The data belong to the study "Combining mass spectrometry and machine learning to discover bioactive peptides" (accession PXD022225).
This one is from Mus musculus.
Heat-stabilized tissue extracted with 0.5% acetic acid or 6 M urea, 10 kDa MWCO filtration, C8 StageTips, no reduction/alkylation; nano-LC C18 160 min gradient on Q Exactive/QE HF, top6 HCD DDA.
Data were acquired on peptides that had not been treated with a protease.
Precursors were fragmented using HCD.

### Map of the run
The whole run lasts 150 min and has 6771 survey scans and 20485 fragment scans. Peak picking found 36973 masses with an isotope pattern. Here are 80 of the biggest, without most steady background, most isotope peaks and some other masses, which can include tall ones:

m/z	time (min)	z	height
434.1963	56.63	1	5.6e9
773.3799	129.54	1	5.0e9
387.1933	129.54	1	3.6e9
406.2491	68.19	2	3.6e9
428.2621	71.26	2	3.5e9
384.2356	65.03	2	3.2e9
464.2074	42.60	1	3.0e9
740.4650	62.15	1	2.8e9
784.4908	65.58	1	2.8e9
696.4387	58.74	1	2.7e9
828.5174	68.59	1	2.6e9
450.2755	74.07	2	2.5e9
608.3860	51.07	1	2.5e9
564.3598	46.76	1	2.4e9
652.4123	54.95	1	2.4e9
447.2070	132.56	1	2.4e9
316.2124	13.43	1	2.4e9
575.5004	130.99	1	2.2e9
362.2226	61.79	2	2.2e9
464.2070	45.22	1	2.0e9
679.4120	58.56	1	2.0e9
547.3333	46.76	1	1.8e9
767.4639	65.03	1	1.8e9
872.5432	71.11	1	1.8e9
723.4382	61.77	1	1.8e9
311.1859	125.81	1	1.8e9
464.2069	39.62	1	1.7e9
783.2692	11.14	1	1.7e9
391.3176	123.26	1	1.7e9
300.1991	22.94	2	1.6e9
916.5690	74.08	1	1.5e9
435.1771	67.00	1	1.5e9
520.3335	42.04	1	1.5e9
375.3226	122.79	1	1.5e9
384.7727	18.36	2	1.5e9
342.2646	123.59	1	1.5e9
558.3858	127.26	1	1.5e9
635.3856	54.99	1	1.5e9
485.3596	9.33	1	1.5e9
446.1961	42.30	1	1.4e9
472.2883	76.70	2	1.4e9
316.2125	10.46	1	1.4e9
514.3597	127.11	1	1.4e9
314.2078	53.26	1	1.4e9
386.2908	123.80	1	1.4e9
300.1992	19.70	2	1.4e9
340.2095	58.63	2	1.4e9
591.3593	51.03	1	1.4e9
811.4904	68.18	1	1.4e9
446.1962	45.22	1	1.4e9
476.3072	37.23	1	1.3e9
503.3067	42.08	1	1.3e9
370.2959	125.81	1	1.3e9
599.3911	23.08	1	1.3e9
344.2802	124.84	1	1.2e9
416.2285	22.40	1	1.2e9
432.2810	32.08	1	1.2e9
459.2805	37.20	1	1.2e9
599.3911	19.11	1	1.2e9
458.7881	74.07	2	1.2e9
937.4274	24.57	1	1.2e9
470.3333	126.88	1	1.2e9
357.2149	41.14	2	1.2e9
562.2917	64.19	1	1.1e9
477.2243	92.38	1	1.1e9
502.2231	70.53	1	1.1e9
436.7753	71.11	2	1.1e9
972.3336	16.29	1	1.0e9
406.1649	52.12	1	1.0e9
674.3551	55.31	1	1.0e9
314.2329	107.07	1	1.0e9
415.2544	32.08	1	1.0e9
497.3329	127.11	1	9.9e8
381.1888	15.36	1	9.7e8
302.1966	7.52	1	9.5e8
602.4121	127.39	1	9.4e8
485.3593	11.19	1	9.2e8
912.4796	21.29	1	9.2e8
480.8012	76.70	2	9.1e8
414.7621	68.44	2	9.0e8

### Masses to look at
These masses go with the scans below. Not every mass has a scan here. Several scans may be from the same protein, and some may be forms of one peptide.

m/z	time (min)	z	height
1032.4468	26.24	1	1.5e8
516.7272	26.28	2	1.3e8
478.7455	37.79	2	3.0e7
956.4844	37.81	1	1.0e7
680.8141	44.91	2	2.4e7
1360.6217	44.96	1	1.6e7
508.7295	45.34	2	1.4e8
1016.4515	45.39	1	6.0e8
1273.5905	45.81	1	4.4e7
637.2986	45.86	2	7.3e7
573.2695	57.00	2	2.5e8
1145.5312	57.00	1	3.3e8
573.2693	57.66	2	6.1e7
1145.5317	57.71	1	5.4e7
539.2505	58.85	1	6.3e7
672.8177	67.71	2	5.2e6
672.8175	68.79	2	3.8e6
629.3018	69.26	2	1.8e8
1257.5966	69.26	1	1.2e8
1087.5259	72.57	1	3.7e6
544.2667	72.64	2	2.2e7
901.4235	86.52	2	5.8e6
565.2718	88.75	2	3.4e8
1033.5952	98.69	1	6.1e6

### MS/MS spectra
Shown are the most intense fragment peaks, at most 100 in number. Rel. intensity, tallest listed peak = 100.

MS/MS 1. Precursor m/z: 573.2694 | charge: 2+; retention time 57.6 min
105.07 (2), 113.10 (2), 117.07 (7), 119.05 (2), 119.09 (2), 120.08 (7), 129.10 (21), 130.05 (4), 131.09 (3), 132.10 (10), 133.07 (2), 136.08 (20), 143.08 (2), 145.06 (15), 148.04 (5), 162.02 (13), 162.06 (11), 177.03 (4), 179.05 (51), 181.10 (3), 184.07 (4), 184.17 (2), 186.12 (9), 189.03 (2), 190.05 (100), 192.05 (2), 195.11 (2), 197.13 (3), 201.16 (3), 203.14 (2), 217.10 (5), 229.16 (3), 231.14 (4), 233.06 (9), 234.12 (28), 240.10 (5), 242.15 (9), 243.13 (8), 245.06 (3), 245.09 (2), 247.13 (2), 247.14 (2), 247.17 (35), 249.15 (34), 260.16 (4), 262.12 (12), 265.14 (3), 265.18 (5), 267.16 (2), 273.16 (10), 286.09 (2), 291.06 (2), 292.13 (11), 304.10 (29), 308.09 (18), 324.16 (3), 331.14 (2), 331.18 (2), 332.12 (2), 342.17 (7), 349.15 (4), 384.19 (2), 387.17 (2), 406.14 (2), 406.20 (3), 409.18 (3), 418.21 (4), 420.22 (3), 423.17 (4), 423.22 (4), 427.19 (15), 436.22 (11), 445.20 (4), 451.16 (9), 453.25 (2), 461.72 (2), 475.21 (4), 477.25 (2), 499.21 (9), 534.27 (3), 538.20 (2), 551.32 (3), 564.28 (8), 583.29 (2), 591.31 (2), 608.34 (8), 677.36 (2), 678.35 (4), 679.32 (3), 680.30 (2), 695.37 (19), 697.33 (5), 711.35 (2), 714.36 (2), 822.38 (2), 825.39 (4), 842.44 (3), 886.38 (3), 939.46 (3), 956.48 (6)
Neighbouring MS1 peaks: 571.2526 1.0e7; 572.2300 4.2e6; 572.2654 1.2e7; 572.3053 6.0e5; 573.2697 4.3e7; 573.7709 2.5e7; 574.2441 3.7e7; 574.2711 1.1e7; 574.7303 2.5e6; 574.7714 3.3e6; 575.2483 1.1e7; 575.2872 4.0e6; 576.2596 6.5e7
First choice: (ac)-M(ox)NFSGKYQL
How sure: confident, 99%
Next best: n/a
Peak identities:
b1	190.05
b2	304.10
Y immonium	136.08
y6	695.37
a1	162.06
int FSG	292.13
int SGKY	436.22
y1	132.10
int SGK	273.16
b8-NH3^2+	499.21
y2-H2O	242.15
b3	451.16
y5	608.34
y2-NH3	243.13
F immonium	120.08
y8	956.48
b2-CH4SO	240.10
a3	423.17
y2	260.16
int NFS	349.15
y3	423.22
y6-NH3	678.35
y3-NH3	406.20
y7	842.44
y4	551.32
y8-NH3	939.46
int KYQ	420.22
b7	886.38
b2-H2O	286.09
y5-NH3	591.31
int NFS-H2O	331.14
b3-CH4SO	387.17
int GKYQ	477.25
b7-CH4SO	822.38
b4	538.20
y6-H2O	677.36

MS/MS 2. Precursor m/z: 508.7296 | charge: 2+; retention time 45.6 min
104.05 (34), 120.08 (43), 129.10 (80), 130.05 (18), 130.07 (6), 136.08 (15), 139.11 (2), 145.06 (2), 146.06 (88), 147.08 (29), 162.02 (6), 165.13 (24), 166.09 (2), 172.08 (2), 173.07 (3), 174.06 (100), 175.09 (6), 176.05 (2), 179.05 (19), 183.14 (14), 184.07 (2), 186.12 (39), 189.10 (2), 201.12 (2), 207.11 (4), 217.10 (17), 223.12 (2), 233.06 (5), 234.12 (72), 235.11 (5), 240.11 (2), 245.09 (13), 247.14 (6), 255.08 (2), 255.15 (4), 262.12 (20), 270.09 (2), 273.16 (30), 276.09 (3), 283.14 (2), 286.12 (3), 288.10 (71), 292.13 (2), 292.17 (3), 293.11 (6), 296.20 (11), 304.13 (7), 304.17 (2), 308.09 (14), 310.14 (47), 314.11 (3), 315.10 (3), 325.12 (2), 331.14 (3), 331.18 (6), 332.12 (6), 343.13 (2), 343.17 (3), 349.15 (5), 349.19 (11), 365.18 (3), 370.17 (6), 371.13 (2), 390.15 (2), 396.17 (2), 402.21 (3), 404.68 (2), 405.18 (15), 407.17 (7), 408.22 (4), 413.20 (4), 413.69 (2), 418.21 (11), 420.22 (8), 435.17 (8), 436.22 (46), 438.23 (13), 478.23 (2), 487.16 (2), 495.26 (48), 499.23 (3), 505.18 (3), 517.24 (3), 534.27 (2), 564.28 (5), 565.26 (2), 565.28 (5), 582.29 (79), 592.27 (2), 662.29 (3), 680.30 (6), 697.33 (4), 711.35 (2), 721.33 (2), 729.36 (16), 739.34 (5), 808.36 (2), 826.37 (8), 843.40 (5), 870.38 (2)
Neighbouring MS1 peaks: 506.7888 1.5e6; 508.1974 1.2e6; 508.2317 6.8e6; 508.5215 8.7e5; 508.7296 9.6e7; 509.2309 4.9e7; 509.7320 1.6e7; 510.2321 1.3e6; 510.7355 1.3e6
First choice: (ac)-MNFSGKYQ
How sure: confident, 99%
Next best: n/a
Peak identities:
b1	174.06
a1	146.06
y5	582.29
int NF-CO	234.12
b2	288.10
y4	495.26
y2	310.14
int SGKY	436.22
F immonium	120.08
int GK	186.12
M immonium	104.05
int SGK	273.16
y1	147.08
int NF	262.12
y1-NH3	130.05
int FS-H2O	217.10
y6	729.36
Y immonium	136.08
y3	438.23
int GKY	349.19
y7-NH3	826.37
b3	435.17
y3-H2O	420.22
a3	407.17
y2-NH3	293.11
int FS	235.11
y7	843.40
y5-H2O	564.28
int NFS	349.15
int FS-CO	207.11
y7-H2O^2+	413.20
int SGK-H2O	255.15
int NFS-H2O	331.14
b4-NH3	505.18
int KY	292.17
y6^2+	365.18
b2-H2O	270.09
y6-H2O	711.35
y2-H2O	292.13
int SG	145.06
y5-NH3	565.26
y4-NH3	478.23
b7	870.38
y7-NH3^2+	413.69

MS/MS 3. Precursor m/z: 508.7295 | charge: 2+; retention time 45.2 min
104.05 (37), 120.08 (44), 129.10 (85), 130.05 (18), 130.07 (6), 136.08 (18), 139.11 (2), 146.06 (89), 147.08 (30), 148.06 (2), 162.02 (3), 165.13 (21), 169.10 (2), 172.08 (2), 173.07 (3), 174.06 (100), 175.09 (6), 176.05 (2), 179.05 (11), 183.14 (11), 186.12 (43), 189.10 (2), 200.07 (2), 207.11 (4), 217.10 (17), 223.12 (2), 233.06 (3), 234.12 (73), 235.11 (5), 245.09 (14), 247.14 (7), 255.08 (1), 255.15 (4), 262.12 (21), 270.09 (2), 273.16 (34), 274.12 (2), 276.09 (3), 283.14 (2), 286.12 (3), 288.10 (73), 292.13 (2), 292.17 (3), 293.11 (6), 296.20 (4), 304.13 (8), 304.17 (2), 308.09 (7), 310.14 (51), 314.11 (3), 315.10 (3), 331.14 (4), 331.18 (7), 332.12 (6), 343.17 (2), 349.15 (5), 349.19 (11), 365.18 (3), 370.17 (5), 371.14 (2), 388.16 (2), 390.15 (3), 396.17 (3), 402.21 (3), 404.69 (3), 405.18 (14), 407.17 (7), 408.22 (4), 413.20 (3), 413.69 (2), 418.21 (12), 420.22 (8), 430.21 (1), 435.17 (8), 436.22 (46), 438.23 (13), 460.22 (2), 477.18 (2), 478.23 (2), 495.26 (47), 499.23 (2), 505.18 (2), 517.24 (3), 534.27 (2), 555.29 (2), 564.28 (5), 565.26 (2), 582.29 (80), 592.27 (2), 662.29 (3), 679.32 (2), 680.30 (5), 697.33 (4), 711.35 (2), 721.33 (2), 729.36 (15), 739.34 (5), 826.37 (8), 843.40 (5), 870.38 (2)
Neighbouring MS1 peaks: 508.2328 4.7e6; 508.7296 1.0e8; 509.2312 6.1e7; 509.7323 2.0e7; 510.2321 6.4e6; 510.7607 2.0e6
Same precursor as scan 2 and at about the same time. The peaks in common include scan 2's y1, y2, y3, y4, y5, y6, y6^2+ and y7.
First choice: (ac)-MNFSGKYQ
How sure: confident, 99%
Next best: n/a
Peak identities:
b1	174.06
a1	146.06
y5	582.29
b2	288.10
int NF-CO	234.12
y2	310.14
y4	495.26
int SGKY	436.22
F immonium	120.08
int GK	186.12
M immonium	104.05
int SGK	273.16
y1	147.08
int NF	262.12
Y immonium	136.08
y1-NH3	130.05
int FS-H2O	217.10
y6	729.36
y3	438.23
int GKY	349.19
b3	435.17
y3-H2O	420.22
y7-NH3	826.37
a3	407.17
y2-NH3	293.11
y5-H2O	564.28
y7	843.40
int FS	235.11
int NFS	349.15
int FS-CO	207.11
int NFS-H2O	331.14
int SGK-H2O	255.15
y7-H2O^2+	413.20
int KY	292.17
y6^2+	365.18
b4-NH3	505.18
y2-H2O	292.13
b2-H2O	270.09
y6-H2O	711.35
y7-NH3^2+	413.69
y5-NH3	565.26
y4-NH3	478.23
b7	870.38

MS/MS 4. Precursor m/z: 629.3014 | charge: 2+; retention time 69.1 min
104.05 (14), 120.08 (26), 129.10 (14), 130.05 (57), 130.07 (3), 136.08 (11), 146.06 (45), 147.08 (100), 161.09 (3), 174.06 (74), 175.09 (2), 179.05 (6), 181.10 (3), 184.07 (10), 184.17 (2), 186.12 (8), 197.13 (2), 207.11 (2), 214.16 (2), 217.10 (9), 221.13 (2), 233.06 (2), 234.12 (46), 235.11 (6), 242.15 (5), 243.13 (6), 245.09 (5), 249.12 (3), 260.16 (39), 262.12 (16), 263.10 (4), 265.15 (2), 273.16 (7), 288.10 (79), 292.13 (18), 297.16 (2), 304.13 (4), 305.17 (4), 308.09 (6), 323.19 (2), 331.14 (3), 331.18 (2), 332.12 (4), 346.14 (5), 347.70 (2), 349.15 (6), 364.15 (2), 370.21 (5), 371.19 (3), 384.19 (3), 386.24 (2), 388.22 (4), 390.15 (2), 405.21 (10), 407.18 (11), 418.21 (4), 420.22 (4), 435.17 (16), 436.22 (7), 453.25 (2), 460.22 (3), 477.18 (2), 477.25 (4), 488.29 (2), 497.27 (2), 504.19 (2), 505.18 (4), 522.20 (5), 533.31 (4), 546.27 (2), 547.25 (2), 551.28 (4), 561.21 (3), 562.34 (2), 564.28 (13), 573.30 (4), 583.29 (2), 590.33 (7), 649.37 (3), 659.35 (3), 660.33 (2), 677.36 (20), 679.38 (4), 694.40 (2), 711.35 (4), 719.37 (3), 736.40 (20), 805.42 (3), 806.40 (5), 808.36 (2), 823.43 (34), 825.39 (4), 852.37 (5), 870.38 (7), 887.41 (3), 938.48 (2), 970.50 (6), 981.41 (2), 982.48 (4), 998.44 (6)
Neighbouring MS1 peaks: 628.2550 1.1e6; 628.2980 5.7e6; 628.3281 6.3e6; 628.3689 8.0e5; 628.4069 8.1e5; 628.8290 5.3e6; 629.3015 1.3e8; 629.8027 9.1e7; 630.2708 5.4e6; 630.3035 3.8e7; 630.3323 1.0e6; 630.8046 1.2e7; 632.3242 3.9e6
Relative to scan 2, this peptide measures about 241.14 Da heavier. The peaks in common include scan 2's b1, b2, b3, b7 and y1. Shifted by that mass: that scan's y2 to 551.28 (y4 here), y3 to 679.38 (y5 here), y4 to 736.40 (y6 here), y5 to 823.43 (y7 here), y6 to 970.50 (y8 here).
First choice: (ac)-MNFSGKYQLQ
How sure: confident, 99%
Next best: n/a
Peak identities:
y1	147.08
b2	288.10
b1	174.06
y1-NH3	130.05
int NF-CO	234.12
a1	146.06
y2	260.16
y7	823.43
F immonium	120.08
y6	736.40
int YQ	292.13
int NF	262.12
b3	435.17
M immonium	104.05
a3	407.18
Y immonium	136.08
int YQL	405.21
int FS-H2O	217.10
int GK	186.12
int SGKY	436.22
int SGK	273.16
b7	870.38
b8	998.44
y2-NH3	243.13
int FS	235.11
int NFS	349.15
y8	970.50
b4	522.20
y3-H2O	370.21
b7-H2O	852.37
y2-H2O	242.15
y7-NH3	806.40
int GKYQ	477.25
int KYQ	420.22
y5	679.38
y4	551.28
b4-NH3	505.18
y3	388.22
int KYQL	533.31
b5-H2O	561.21
int NFS-H2O	331.14
y6-NH3	719.37
y7-H2O	805.42
y3-NH3	371.19
int FS-CO	207.11
b8-NH3	981.41
b4-H2O	504.19

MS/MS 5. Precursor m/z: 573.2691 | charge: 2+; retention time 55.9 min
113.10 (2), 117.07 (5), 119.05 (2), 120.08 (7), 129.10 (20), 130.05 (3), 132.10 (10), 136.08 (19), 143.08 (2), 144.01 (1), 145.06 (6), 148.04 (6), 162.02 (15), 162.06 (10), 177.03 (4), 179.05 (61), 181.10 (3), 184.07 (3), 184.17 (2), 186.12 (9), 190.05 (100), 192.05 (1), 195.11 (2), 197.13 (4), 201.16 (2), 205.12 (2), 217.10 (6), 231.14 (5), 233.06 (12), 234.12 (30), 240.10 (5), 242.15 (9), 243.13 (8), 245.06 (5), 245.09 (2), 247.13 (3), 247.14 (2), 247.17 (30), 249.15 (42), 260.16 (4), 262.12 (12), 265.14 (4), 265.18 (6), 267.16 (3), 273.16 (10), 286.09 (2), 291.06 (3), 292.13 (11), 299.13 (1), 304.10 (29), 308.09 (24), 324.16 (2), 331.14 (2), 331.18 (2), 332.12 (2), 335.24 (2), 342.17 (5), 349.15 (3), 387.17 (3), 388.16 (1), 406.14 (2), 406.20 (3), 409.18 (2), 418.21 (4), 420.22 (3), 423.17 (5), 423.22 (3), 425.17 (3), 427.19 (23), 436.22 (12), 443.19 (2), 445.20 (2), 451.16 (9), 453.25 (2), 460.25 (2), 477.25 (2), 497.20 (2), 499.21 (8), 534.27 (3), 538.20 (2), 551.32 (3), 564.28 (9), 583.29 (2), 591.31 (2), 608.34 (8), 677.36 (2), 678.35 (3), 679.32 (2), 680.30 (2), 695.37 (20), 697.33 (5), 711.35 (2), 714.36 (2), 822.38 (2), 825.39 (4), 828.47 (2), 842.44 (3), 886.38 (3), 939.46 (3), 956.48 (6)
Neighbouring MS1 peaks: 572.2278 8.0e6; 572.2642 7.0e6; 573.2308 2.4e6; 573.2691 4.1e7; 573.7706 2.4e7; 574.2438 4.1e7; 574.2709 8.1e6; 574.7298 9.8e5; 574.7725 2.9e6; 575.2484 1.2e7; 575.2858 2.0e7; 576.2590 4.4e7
The same precursor as scan 1, but 2 min earlier. Shared peaks include that scan's y1, y2, y3, y4, y5, y6, y7 and y8.
First choice: (ac)-M(ox)NFSGKYQL
How sure: confident, 99%
Next best: n/a
Peak identities:
b1	190.05
b2	304.10
y6	695.37
Y immonium	136.08
int SGKY	436.22
int FSG	292.13
y1	132.10
int SGK	273.16
a1	162.06
y2-H2O	242.15
b3	451.16
y5	608.34
y2-NH3	243.13
b8-NH3^2+	499.21
F immonium	120.08
y8	956.48
b2-CH4SO	240.10
a3	423.17
y2	260.16
int NFS	349.15
y6-NH3	678.35
y3	423.22
b3-CH4SO	387.17
int KYQ	420.22
b7	886.38
y3-NH3	406.20
y7	842.44
y4	551.32
y8-NH3	939.46
int NFS-H2O	331.14
int GKYQ	477.25
b4	538.20
b2-H2O	286.09
y5-NH3	591.31
y6-H2O	677.36
b7-CH4SO	822.38

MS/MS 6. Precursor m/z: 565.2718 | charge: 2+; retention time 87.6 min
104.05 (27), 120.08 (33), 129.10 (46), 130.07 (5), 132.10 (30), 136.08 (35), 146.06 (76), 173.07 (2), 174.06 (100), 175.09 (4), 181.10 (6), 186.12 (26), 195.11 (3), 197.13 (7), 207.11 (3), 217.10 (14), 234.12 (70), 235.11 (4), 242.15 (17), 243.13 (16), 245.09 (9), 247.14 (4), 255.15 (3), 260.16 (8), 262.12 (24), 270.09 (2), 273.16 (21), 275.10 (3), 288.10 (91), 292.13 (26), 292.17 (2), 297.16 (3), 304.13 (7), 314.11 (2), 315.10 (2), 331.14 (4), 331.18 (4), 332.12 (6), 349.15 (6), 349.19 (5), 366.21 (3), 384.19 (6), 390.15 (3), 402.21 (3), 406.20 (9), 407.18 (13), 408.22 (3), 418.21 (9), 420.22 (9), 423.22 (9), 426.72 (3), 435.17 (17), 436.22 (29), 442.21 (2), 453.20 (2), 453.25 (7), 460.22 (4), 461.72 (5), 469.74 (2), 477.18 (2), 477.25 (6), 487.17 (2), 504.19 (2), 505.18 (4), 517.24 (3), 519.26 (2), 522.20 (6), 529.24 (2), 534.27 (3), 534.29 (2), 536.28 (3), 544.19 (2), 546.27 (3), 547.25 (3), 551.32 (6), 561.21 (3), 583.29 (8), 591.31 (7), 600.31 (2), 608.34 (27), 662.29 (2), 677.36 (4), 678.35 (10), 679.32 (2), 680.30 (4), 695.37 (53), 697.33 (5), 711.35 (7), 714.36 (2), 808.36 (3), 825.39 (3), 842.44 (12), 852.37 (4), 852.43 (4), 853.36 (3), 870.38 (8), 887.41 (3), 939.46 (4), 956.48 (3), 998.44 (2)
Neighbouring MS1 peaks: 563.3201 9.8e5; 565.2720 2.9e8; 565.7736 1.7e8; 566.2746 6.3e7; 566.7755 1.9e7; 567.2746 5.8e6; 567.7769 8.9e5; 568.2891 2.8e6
Compared with scan 5, this peptide measures about 15.99 Da lighter. Recurring here: scan 5's y1, y2, y3, y4, y5, y6, y7 and y8. Shifted by that mass: scan 5's b1 to 174.06, b2 to 288.10, b3 to 435.17, b4 to 522.20, b7 to 870.38.
First choice: (ac)-MNFSGKYQL
How sure: confident, 99%
Next best: n/a
Peak identities:
b1	174.06
b2	288.10
a1	146.06
int NF-CO	234.12
y6	695.37
Y immonium	136.08
F immonium	120.08
y1	132.10
int SGKY	436.22
y5	608.34
M immonium	104.05
int GK	186.12
int YQ	292.13
int NF	262.12
int SGK	273.16
b3	435.17
y2-H2O	242.15
y2-NH3	243.13
int FS-H2O	217.10
a3	407.18
y7	842.44
y6-NH3	678.35
int KYQ	420.22
y3-NH3	406.20
y3	423.22
y2	260.16
b7	870.38
y5-NH3	591.31
int NFS	349.15
int GKYQ	477.25
y4	551.32
b4	522.20
int GKY	349.19
int FS	235.11
b4-NH3	505.18
y6-H2O	677.36
b7-H2O	852.37
y8-NH3	939.46
int NFS-H2O	331.14
y8	956.48
b5-H2O	561.21
int FS-CO	207.11
b7-NH3	853.36
int SGK-H2O	255.15
b2-H2O	270.09
y8-H2O^2+	469.74
b8	998.44
int KY	292.17
y4-NH3	534.29
b4-H2O	504.19

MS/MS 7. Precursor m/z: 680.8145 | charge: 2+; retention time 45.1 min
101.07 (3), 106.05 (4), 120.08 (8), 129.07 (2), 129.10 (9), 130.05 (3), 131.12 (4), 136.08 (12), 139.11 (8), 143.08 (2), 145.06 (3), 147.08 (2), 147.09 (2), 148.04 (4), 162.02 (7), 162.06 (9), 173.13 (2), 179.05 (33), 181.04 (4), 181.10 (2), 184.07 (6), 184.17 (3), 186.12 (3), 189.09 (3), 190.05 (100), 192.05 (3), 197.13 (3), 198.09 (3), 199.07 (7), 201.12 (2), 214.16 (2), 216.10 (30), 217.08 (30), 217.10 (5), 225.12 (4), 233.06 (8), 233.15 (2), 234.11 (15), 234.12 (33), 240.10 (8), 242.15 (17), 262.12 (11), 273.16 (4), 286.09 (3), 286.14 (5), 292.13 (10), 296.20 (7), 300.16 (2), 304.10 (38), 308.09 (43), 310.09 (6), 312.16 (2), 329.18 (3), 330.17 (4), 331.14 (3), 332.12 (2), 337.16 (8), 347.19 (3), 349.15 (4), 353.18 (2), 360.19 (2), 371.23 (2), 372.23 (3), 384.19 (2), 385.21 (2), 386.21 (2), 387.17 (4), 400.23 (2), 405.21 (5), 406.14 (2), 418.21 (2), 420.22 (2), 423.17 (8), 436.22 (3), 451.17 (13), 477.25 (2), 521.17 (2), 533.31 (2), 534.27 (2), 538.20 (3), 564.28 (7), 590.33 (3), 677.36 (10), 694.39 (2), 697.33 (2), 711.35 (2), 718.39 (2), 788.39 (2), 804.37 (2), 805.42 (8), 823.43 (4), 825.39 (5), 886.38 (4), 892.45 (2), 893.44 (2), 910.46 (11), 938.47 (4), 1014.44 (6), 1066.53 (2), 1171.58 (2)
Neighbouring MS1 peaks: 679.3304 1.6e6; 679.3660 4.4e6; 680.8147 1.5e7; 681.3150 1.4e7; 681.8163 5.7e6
Compared with scan 1, the neutral mass is about 215.09 Da heavier. Shared peaks include that scan's b1, b2, b3, b4 and b7. Moved by the same mass: scan 1's y1 to 347.19 (y3 here), y5 to 823.43 (y7 here), y6 to 910.46 (y8 here), y8 to 1171.58 (y10 here).
First choice: (ac)-M(ox)NFSGKYQLQS
How sure: confident, 99%
Next best: n/a
Peak identities:
b1	190.05
b2	304.10
int NF-CO	234.12
y2-H2O	216.10
y2-NH3	217.08
int QL	242.15
y2	234.11
b3	451.17
Y immonium	136.08
int NF	262.12
y8	910.46
int YQ	292.13
a1	162.06
F immonium	120.08
y7-H2O	805.42
b2-CH4SO	240.10
a3	423.17
b8	1014.44
int YQL	405.21
int NFS	349.15
y7	823.43
y1	106.05
int SGK	273.16
y3-NH3	330.17
b7	886.38
b3-CH4SO	387.17
b4	538.20
Q immonium	101.07
int SGKY	436.22
y3	347.19
int SG	145.06
int GK	186.12
b2-H2O	286.09
y3-H2O	329.18
int NFS-H2O	331.14
y8-NH3	893.44
int GKYQ	477.25
y10	1171.58
b4-NH3	521.17
y8-H2O	892.45
int KYQL	533.31
int KYQ	420.22
int QL-CO	214.16

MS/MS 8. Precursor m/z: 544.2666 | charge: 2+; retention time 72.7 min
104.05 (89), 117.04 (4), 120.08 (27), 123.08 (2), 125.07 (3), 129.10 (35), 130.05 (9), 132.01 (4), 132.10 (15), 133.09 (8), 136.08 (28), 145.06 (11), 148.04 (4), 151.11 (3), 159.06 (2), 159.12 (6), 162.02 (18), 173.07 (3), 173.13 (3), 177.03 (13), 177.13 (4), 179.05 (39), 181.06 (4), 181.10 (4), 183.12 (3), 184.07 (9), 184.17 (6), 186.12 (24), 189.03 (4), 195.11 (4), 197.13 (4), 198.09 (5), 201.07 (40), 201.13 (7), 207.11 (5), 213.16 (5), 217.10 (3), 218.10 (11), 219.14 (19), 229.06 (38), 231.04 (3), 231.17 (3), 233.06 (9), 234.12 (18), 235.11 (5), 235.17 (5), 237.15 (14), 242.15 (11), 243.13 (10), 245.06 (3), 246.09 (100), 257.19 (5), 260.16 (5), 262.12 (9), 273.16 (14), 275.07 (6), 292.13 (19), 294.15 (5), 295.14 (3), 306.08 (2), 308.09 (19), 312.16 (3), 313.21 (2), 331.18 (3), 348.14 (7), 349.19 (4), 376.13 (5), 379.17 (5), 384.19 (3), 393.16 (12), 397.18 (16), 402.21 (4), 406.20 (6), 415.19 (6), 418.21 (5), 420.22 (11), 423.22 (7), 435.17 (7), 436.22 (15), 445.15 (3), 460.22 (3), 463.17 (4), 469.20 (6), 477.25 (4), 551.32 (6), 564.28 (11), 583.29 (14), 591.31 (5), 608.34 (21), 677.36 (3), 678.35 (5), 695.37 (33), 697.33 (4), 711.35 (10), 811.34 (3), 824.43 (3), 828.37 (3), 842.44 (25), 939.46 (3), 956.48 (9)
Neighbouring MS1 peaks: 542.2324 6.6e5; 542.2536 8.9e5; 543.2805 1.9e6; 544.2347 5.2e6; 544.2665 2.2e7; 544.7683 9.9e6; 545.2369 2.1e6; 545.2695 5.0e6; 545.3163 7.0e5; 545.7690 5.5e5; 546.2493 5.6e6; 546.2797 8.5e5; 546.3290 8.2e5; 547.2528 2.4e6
Compared with scan 6, the neutral mass is about 42.01 Da lighter. Shared peaks include scan 6's y1, y2, y3, y4, y5, y6, y7 and y8. Shifted by that mass: that scan's b2 to 246.09, b3 to 393.16, b7 to 828.37.
First choice: MNFSGKYQL
How sure: confident, 99%
Next best: n/a
Peak identities:
b2	246.09
M immonium	104.05
b2-NH3	229.06
y6	695.37
Y immonium	136.08
F immonium	120.08
y7	842.44
int GK	186.12
y5	608.34
int YQ	292.13
int NF-CO	234.12
y1	132.10
int SGKY	436.22
int SGK	273.16
b3	393.16
int SG	145.06
y2-H2O	242.15
int KYQ	420.22
a2	218.10
y2-NH3	243.13
int NF	262.12
y8	956.48
y3	423.22
y3-NH3	406.20
y4	551.32
int FS	235.11
y5-NH3	591.31
int FS-CO	207.11
y2	260.16
b3-NH3	376.13
y6-NH3	678.35
b4-NH3	463.17
int GKY	349.19
int GKYQ	477.25
b7	828.37
y6-H2O	677.36
y8-NH3	939.46
int FS-H2O	217.10
y7-H2O	824.43
b7-NH3	811.34

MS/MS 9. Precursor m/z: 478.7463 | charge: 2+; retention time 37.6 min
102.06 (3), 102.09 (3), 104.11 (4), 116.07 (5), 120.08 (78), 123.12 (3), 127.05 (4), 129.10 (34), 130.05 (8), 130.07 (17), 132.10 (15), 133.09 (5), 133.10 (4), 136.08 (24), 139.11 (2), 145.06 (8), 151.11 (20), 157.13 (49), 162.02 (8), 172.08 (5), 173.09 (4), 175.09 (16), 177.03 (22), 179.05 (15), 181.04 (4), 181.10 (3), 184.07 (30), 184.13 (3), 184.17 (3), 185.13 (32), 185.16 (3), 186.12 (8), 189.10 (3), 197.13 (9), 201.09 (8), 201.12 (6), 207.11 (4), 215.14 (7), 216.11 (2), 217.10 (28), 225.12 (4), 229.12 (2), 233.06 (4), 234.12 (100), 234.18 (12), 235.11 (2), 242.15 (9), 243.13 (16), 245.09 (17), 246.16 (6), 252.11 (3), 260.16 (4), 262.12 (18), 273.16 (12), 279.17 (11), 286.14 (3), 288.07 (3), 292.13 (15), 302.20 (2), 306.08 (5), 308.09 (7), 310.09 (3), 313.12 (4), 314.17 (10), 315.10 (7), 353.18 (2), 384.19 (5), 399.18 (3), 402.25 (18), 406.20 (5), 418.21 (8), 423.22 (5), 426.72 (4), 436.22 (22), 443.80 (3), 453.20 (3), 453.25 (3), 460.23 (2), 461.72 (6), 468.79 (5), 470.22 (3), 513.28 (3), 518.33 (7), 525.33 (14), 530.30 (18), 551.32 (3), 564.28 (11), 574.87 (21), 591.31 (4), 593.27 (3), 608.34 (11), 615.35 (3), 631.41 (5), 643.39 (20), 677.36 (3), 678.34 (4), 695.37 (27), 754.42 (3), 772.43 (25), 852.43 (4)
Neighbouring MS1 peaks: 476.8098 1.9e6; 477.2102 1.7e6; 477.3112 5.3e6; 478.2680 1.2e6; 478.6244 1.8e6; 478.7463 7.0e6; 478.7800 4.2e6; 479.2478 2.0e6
Compared with scan 8, the neutral mass is about 131.04 Da lighter. Recurring here: scan 8's y1, y2, y3, y4, y5 and y6. Shifted by that mass: that scan's b3 to 262.12 (b2 here).
First choice: NFSGKYQL
How sure: confident, 99%
Next best: n/a
Peak identities:
a2	234.12
F immonium	120.08
y6	695.37
Y immonium	136.08
int SGKY	436.22
b2	262.12
b2-NH3	245.09
y2-NH3	243.13
y1	132.10
int FSG	292.13
int SGK	273.16
y5	608.34
y2-H2O	242.15
y3	423.22
y3-NH3	406.20
y5-NH3	591.31
y2	260.16
y6-NH3	678.34
y6-H2O	677.36
y4	551.32

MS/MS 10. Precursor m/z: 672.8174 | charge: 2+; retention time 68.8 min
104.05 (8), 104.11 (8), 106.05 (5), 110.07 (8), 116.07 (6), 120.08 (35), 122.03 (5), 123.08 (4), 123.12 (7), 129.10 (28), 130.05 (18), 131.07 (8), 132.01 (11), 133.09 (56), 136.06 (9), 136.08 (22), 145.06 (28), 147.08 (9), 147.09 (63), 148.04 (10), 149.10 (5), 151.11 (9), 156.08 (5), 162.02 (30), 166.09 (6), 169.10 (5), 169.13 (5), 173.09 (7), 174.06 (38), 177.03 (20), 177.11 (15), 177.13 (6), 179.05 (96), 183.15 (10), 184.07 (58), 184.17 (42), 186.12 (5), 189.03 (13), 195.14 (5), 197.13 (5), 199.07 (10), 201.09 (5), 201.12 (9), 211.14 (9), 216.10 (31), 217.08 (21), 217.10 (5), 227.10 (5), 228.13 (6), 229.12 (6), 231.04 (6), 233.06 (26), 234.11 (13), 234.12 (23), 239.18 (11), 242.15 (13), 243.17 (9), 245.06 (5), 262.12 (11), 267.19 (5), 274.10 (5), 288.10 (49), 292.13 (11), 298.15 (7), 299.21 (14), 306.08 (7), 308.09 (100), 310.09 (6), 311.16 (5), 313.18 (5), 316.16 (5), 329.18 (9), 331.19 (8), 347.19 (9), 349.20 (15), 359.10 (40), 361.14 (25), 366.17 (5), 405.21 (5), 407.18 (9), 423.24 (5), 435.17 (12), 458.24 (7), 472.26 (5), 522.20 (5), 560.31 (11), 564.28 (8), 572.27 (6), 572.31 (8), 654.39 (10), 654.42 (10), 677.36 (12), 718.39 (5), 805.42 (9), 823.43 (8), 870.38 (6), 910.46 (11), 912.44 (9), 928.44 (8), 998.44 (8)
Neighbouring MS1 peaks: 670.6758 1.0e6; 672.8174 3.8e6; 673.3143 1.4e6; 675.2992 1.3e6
Compared with scan 7, this peptide measures about 15.99 Da lighter. Shared peaks include scan 7's y1, y2, y7 and y8. Shifted by that mass: that scan's b1 to 174.06, b2 to 288.10, b3 to 435.17, b4 to 522.20, b7 to 870.38.
First choice: (ac)-MNFSGKYQLQS
How sure: confident, 99%
Next best: n/a
Peak identities:
b2	288.10
b1	174.06
F immonium	120.08
y2-H2O	216.10
Y immonium	136.08
y2-NH3	217.08
y2	234.11
b3	435.17
y8	910.46
int FSG	292.13
y7-H2O	805.42
a3	407.18
b8	998.44
y7	823.43
M immonium	104.05
b7	870.38
b4	522.20
y1	106.05
int YQL	405.21

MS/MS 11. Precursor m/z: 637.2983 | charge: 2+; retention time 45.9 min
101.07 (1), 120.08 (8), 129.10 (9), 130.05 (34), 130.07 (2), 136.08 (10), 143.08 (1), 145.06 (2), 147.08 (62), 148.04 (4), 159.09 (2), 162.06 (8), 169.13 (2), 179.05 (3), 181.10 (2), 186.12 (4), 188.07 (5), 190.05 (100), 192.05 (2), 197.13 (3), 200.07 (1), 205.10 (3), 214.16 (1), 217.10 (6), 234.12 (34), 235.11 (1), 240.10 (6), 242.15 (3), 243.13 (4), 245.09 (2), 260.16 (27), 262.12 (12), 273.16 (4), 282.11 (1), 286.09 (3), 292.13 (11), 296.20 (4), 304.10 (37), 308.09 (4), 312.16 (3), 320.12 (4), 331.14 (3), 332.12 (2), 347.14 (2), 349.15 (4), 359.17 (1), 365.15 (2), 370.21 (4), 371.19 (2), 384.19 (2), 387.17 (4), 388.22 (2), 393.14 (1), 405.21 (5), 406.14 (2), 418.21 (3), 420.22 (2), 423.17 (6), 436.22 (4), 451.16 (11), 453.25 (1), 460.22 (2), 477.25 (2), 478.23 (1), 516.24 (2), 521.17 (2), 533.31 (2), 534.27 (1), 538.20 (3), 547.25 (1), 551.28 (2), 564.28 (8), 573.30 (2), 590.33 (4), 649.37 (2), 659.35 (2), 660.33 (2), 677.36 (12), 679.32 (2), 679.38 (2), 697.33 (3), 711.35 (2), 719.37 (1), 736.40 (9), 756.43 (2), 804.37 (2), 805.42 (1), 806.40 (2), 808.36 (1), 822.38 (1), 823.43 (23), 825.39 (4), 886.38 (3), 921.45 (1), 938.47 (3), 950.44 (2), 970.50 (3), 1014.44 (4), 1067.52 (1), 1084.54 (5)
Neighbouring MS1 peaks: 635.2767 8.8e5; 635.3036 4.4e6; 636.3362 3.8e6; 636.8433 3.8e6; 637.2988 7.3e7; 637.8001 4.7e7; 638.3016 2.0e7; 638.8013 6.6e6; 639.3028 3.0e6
Against scan 4, this peptide measures about 15.99 Da heavier. The peaks in common include scan 4's y1, y2, y3, y4, y5, y6, y7 and y8. Moved by the same mass: that scan's b1 to 190.05, b2 to 304.10, b3 to 451.16, b4 to 538.20, b7 to 886.38.
First choice: (ac)-M(ox)NFSGKYQLQ
How sure: confident, 99%
Next best: n/a
Peak identities:
b1	190.05
y1	147.08
b2	304.10
int NF-CO	234.12
y1-NH3	130.05
y2	260.16
y7	823.43
int NF	262.12
b3	451.16
int YQ	292.13
Y immonium	136.08
y6	736.40
F immonium	120.08
a1	162.06
a3	423.17
b2-CH4SO	240.10
int FS-H2O	217.10
int YQL	405.21
y9	1084.54
int NFS	349.15
int SGK	273.16
y2-NH3	243.13
b8	1014.44
int SGKY	436.22
b3-CH4SO	387.17
int GK	186.12
y3-H2O	370.21
y2-H2O	242.15
y8	970.50
b4	538.20
b7	886.38
int NFS-H2O	331.14
b2-H2O	286.09
y7-NH3	806.40
y4	551.28
int KYQL	533.31
y5	679.38
y3	388.22
int GKYQ	477.25
int SG	145.06
b8-CH4SO	950.44
int KYQ	420.22
b4-NH3	521.17
y3-NH3	371.19
b7-CH4SO	822.38
y7-H2O	805.42
y9-NH3	1067.52
y6-NH3	719.37
int FS	235.11
Q immonium	101.07

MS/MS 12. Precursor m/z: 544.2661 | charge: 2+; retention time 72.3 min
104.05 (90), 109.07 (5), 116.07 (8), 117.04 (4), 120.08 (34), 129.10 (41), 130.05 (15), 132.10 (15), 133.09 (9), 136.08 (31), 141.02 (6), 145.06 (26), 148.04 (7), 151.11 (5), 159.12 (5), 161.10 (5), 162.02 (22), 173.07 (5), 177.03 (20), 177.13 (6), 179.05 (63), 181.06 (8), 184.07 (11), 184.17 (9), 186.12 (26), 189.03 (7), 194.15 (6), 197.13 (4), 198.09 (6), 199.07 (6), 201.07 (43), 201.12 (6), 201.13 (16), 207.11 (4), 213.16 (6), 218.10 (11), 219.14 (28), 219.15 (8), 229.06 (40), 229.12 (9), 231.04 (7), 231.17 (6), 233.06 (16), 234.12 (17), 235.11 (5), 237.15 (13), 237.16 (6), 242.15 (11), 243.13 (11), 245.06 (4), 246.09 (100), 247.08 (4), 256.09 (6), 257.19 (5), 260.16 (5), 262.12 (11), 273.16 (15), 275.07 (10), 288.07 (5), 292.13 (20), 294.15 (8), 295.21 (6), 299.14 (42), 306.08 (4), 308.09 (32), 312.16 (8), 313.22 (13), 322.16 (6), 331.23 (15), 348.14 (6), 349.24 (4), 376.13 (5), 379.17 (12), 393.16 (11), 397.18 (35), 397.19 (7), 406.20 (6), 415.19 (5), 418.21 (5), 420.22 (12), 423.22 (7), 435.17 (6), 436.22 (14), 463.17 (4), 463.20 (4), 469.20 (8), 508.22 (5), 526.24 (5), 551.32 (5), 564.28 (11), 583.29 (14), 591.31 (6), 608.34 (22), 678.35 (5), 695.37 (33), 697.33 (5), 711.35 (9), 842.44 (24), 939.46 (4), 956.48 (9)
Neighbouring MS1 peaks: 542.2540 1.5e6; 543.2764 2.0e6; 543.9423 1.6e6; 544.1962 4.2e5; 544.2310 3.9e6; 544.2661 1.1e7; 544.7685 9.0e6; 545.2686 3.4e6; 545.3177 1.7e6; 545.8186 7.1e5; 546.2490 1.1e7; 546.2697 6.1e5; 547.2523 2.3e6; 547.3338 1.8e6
The same precursor as scan 8 and at about the same time. Shared peaks include that scan's y1, y2, y3, y4, y5, y6, y7 and y8.
First choice: MNFSGKYQL
How sure: confident, 99%
Next best: n/a
Peak identities:
b2	246.09
M immonium	104.05
b2-NH3	229.06
F immonium	120.08
y6	695.37
Y immonium	136.08
y7	842.44
y5	608.34
int FSG	292.13
y1	132.10
int SGK	273.16
int SGKY	436.22
int KYQ	420.22
b3	393.16
y2-NH3	243.13
y2-H2O	242.15
a2	218.10
y8	956.48
y3	423.22
y5-NH3	591.31
y3-NH3	406.20
y2	260.16
y4	551.32
b3-NH3	376.13
y6-NH3	678.35
y8-NH3	939.46
b4-NH3	463.17

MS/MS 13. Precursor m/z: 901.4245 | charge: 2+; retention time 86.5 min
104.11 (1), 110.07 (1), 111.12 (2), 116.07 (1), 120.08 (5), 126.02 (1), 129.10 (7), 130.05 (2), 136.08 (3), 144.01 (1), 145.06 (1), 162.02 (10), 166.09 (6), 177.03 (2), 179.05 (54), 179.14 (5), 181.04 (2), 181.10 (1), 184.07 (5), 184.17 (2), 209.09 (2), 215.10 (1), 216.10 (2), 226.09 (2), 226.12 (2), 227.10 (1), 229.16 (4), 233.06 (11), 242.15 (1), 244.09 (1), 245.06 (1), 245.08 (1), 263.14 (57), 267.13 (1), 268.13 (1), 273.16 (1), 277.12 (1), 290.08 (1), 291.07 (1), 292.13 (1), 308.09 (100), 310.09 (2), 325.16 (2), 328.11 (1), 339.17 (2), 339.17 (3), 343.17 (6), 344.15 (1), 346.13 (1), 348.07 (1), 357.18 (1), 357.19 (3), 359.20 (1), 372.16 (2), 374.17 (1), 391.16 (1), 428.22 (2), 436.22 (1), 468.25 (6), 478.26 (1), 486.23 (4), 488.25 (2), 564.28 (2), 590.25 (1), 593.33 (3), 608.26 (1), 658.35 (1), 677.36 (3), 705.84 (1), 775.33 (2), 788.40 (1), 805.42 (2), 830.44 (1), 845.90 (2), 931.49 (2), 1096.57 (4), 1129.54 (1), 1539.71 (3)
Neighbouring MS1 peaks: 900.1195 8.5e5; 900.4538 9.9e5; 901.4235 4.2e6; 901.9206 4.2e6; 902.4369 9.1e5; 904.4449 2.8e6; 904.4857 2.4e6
First choice: SGKYQLQSQENFEPF
How sure: confident, 99%
Next best: n/a
Peak identities:
y2	263.14
y1	166.09
F immonium	120.08
Y immonium	136.08
b6	677.36
b13	1539.71
b7	805.42
b5	564.28
b2	145.06
int ENF	391.16
b12^2+	705.84
b4	436.22
y3-H2O	374.17
b7-NH3	788.40
b3	273.16

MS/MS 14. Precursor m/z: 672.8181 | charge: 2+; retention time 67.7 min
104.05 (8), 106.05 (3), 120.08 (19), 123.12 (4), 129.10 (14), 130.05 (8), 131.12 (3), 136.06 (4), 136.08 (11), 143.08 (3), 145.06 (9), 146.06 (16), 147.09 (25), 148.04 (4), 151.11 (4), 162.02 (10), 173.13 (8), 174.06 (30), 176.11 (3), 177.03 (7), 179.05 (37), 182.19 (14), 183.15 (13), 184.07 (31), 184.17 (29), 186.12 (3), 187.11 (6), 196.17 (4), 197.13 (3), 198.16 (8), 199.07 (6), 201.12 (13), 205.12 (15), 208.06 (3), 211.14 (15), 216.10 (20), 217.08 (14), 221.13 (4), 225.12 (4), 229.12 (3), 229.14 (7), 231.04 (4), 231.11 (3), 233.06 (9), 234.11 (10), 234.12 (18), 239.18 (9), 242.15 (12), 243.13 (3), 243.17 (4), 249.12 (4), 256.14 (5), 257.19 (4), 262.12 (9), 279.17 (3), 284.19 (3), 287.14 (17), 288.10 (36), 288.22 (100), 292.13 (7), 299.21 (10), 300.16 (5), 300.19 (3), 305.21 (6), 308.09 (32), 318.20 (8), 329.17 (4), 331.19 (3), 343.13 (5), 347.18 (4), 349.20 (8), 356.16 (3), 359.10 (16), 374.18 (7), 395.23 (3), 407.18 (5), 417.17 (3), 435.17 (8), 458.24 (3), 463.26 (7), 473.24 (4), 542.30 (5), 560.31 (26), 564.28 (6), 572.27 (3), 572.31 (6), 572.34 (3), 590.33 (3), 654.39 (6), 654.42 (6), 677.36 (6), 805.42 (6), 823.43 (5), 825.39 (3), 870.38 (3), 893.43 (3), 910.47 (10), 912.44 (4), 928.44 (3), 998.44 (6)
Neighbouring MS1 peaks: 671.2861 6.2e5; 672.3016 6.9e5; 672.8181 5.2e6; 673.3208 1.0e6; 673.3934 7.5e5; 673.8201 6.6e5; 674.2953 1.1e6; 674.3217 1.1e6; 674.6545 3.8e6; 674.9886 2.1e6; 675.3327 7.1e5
Same precursor as scan 10. The peaks in common include that scan's b2, b3, b7, b8, y1, y2, y7 and y8.
First choice: (ac)-MNFSGKYQLQS
How sure: confident, 99%
Next best: n/a
Peak identities:
b2	288.10
b1	174.06
y2-H2O	216.10
F immonium	120.08
a1	146.06
y2-NH3	217.08
Y immonium	136.08
y2	234.11
y8	910.47
b3	435.17
M immonium	104.05
int FSG	292.13
y7-H2O	805.42
b8	998.44
a3	407.18
y7	823.43
b7	870.38
y1	106.05
y8-NH3	893.43

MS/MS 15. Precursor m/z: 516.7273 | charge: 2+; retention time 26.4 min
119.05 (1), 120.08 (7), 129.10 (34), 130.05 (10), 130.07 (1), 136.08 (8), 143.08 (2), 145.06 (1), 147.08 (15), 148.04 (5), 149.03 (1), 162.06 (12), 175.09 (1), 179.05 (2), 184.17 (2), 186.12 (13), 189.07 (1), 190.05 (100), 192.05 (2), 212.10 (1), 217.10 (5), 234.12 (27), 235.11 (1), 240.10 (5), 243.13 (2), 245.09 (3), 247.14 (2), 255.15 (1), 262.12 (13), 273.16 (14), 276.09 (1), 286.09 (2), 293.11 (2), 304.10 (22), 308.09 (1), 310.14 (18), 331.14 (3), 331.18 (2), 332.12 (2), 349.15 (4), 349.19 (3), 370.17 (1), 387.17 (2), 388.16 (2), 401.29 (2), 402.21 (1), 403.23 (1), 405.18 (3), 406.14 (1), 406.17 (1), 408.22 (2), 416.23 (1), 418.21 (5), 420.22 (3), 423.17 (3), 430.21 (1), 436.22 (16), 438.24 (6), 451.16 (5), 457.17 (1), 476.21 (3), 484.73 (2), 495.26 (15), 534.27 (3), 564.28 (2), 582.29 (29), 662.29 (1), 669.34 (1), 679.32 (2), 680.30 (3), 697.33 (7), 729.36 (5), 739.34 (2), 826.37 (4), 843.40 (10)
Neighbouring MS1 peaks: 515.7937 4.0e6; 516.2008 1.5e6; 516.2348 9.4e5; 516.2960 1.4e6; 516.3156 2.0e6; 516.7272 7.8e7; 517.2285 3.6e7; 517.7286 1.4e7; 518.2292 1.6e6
Against scan 2, the neutral mass is about 16.00 Da heavier. The peaks in common include that scan's y1, y2, y3, y4, y5, y6 and y7. Shifted by that mass: that scan's b1 to 190.05, b2 to 304.10, b3 to 451.16.
First choice: (ac)-M(ox)NFSGKYQ
How sure: confident, 99%
Next best: n/a
Peak identities:
b1	190.05
y5	582.29
int NF-CO	234.12
b2	304.10
y2	310.14
int SGKY	436.22
y1	147.08
y4	495.26
int SGK	273.16
int GK	186.12
int NF	262.12
a1	162.06
y7	843.40
y1-NH3	130.05
Y immonium	136.08
F immonium	120.08
y3	438.24
int FS-H2O	217.10
y6	729.36
b3	451.16
b2-CH4SO	240.10
int NFS	349.15
y7-NH3	826.37
int GKY	349.19
y3-H2O	420.22
a3	423.17
int NFS-H2O	331.14
y2-NH3	293.11
precursor-CH4SO^2+	484.73
b3-CH4SO	387.17
y5-H2O	564.28
b2-H2O	286.09
int SGK-H2O	255.15
int NFSG	406.17
int SG	145.06
int FS	235.11

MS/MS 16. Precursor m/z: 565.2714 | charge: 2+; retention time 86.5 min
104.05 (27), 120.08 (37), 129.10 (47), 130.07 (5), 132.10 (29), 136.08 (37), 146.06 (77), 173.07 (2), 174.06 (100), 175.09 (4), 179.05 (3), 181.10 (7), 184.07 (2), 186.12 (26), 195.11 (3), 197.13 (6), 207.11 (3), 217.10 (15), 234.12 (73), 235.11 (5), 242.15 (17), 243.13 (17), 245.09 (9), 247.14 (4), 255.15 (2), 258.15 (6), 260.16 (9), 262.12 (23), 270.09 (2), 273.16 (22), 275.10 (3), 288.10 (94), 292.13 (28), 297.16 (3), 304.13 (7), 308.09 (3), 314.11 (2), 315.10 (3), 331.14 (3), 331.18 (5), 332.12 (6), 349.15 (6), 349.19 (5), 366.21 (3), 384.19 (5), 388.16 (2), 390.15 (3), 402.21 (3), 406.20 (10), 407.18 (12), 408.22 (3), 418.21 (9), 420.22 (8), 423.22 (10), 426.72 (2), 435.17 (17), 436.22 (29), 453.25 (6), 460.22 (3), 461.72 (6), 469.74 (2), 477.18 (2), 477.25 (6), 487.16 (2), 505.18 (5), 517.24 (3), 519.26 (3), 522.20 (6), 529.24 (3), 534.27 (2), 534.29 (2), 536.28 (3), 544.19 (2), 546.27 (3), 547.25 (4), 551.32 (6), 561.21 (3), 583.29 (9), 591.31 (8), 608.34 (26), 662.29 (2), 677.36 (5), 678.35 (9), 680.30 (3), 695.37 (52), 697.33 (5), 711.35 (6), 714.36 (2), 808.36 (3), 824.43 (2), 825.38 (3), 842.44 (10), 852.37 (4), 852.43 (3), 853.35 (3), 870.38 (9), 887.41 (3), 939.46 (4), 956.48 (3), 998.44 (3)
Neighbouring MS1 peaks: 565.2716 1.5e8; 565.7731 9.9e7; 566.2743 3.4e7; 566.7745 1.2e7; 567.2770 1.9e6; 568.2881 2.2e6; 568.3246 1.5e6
The same precursor as scan 6. Shared peaks include that scan's y1, y2, y3, y4, y5, y6, y7 and y8.
First choice: (ac)-MNFSGKYQL
How sure: confident, 99%
Next best: n/a
Peak identities:
b1	174.06
b2	288.10
a1	146.06
int NF-CO	234.12
y6	695.37
F immonium	120.08
Y immonium	136.08
int SGKY	436.22
y1	132.10
int YQ	292.13
M immonium	104.05
int GK	186.12
y5	608.34
int NF	262.12
int SGK	273.16
y2-NH3	243.13
y2-H2O	242.15
b3	435.17
int FS-H2O	217.10
a3	407.18
y7	842.44
y3	423.22
y3-NH3	406.20
y6-NH3	678.35
b7	870.38
y2	260.16
int KYQ	420.22
y5-NH3	591.31
y4	551.32
int NFS	349.15
int GKYQ	477.25
b4	522.20
y6-H2O	677.36
int GKY	349.19
int FS	235.11
b4-NH3	505.18
b7-H2O	852.37
y8-NH3	939.46
y8	956.48
int NFS-H2O	331.14
b5-H2O	561.21
b7-NH3	853.35
int FS-CO	207.11
b8	998.44
b2-H2O	270.09
y8-H2O^2+	469.74
int SGK-H2O	255.15
y7-H2O	824.43
y4-NH3	534.29

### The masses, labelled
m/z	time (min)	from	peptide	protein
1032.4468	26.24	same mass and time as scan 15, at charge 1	(ac)-M(ox)NFSGKYQ	Fabp1
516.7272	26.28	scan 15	(ac)-M(ox)NFSGKYQ	Fabp1
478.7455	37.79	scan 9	NFSGKYQL	Fabp1
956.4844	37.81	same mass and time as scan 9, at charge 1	NFSGKYQL	Fabp1
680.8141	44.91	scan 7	(ac)-M(ox)NFSGKYQLQS	Fabp1
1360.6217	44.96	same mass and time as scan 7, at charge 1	(ac)-M(ox)NFSGKYQLQS	Fabp1
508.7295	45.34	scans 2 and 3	(ac)-MNFSGKYQ	Fabp1
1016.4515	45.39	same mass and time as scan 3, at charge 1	(ac)-MNFSGKYQ	Fabp1
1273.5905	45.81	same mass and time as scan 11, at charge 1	(ac)-M(ox)NFSGKYQLQ	Fabp1
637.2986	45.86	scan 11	(ac)-M(ox)NFSGKYQLQ	Fabp1
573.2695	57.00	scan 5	(ac)-M(ox)NFSGKYQL	Fabp1
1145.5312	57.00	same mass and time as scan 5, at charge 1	(ac)-M(ox)NFSGKYQL	Fabp1
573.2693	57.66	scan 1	(ac)-M(ox)NFSGKYQL	Fabp1
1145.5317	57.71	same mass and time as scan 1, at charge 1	(ac)-M(ox)NFSGKYQL	Fabp1
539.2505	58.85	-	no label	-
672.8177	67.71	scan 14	(ac)-MNFSGKYQLQS	Fabp1
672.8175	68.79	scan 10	(ac)-MNFSGKYQLQS	Fabp1
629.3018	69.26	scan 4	(ac)-MNFSGKYQLQ	Fabp1
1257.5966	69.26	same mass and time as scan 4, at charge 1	(ac)-MNFSGKYQLQ	Fabp1
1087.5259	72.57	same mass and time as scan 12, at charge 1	MNFSGKYQL	Fabp1
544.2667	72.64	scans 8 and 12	MNFSGKYQL	Fabp1
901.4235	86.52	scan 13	SGKYQLQSQENFEPF	Fabp1
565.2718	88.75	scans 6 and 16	(ac)-MNFSGKYQL	Fabp1
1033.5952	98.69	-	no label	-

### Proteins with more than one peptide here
- Scans 1, 2, 3, 4, 5, 6, 7, 8, 9, 10, 11, 12, 13, 14, 15 and 16: 6 peptides of Fatty acid-binding protein, liver (Fabp1, P12710). These scans cover residues 1-18 of its 127 residues.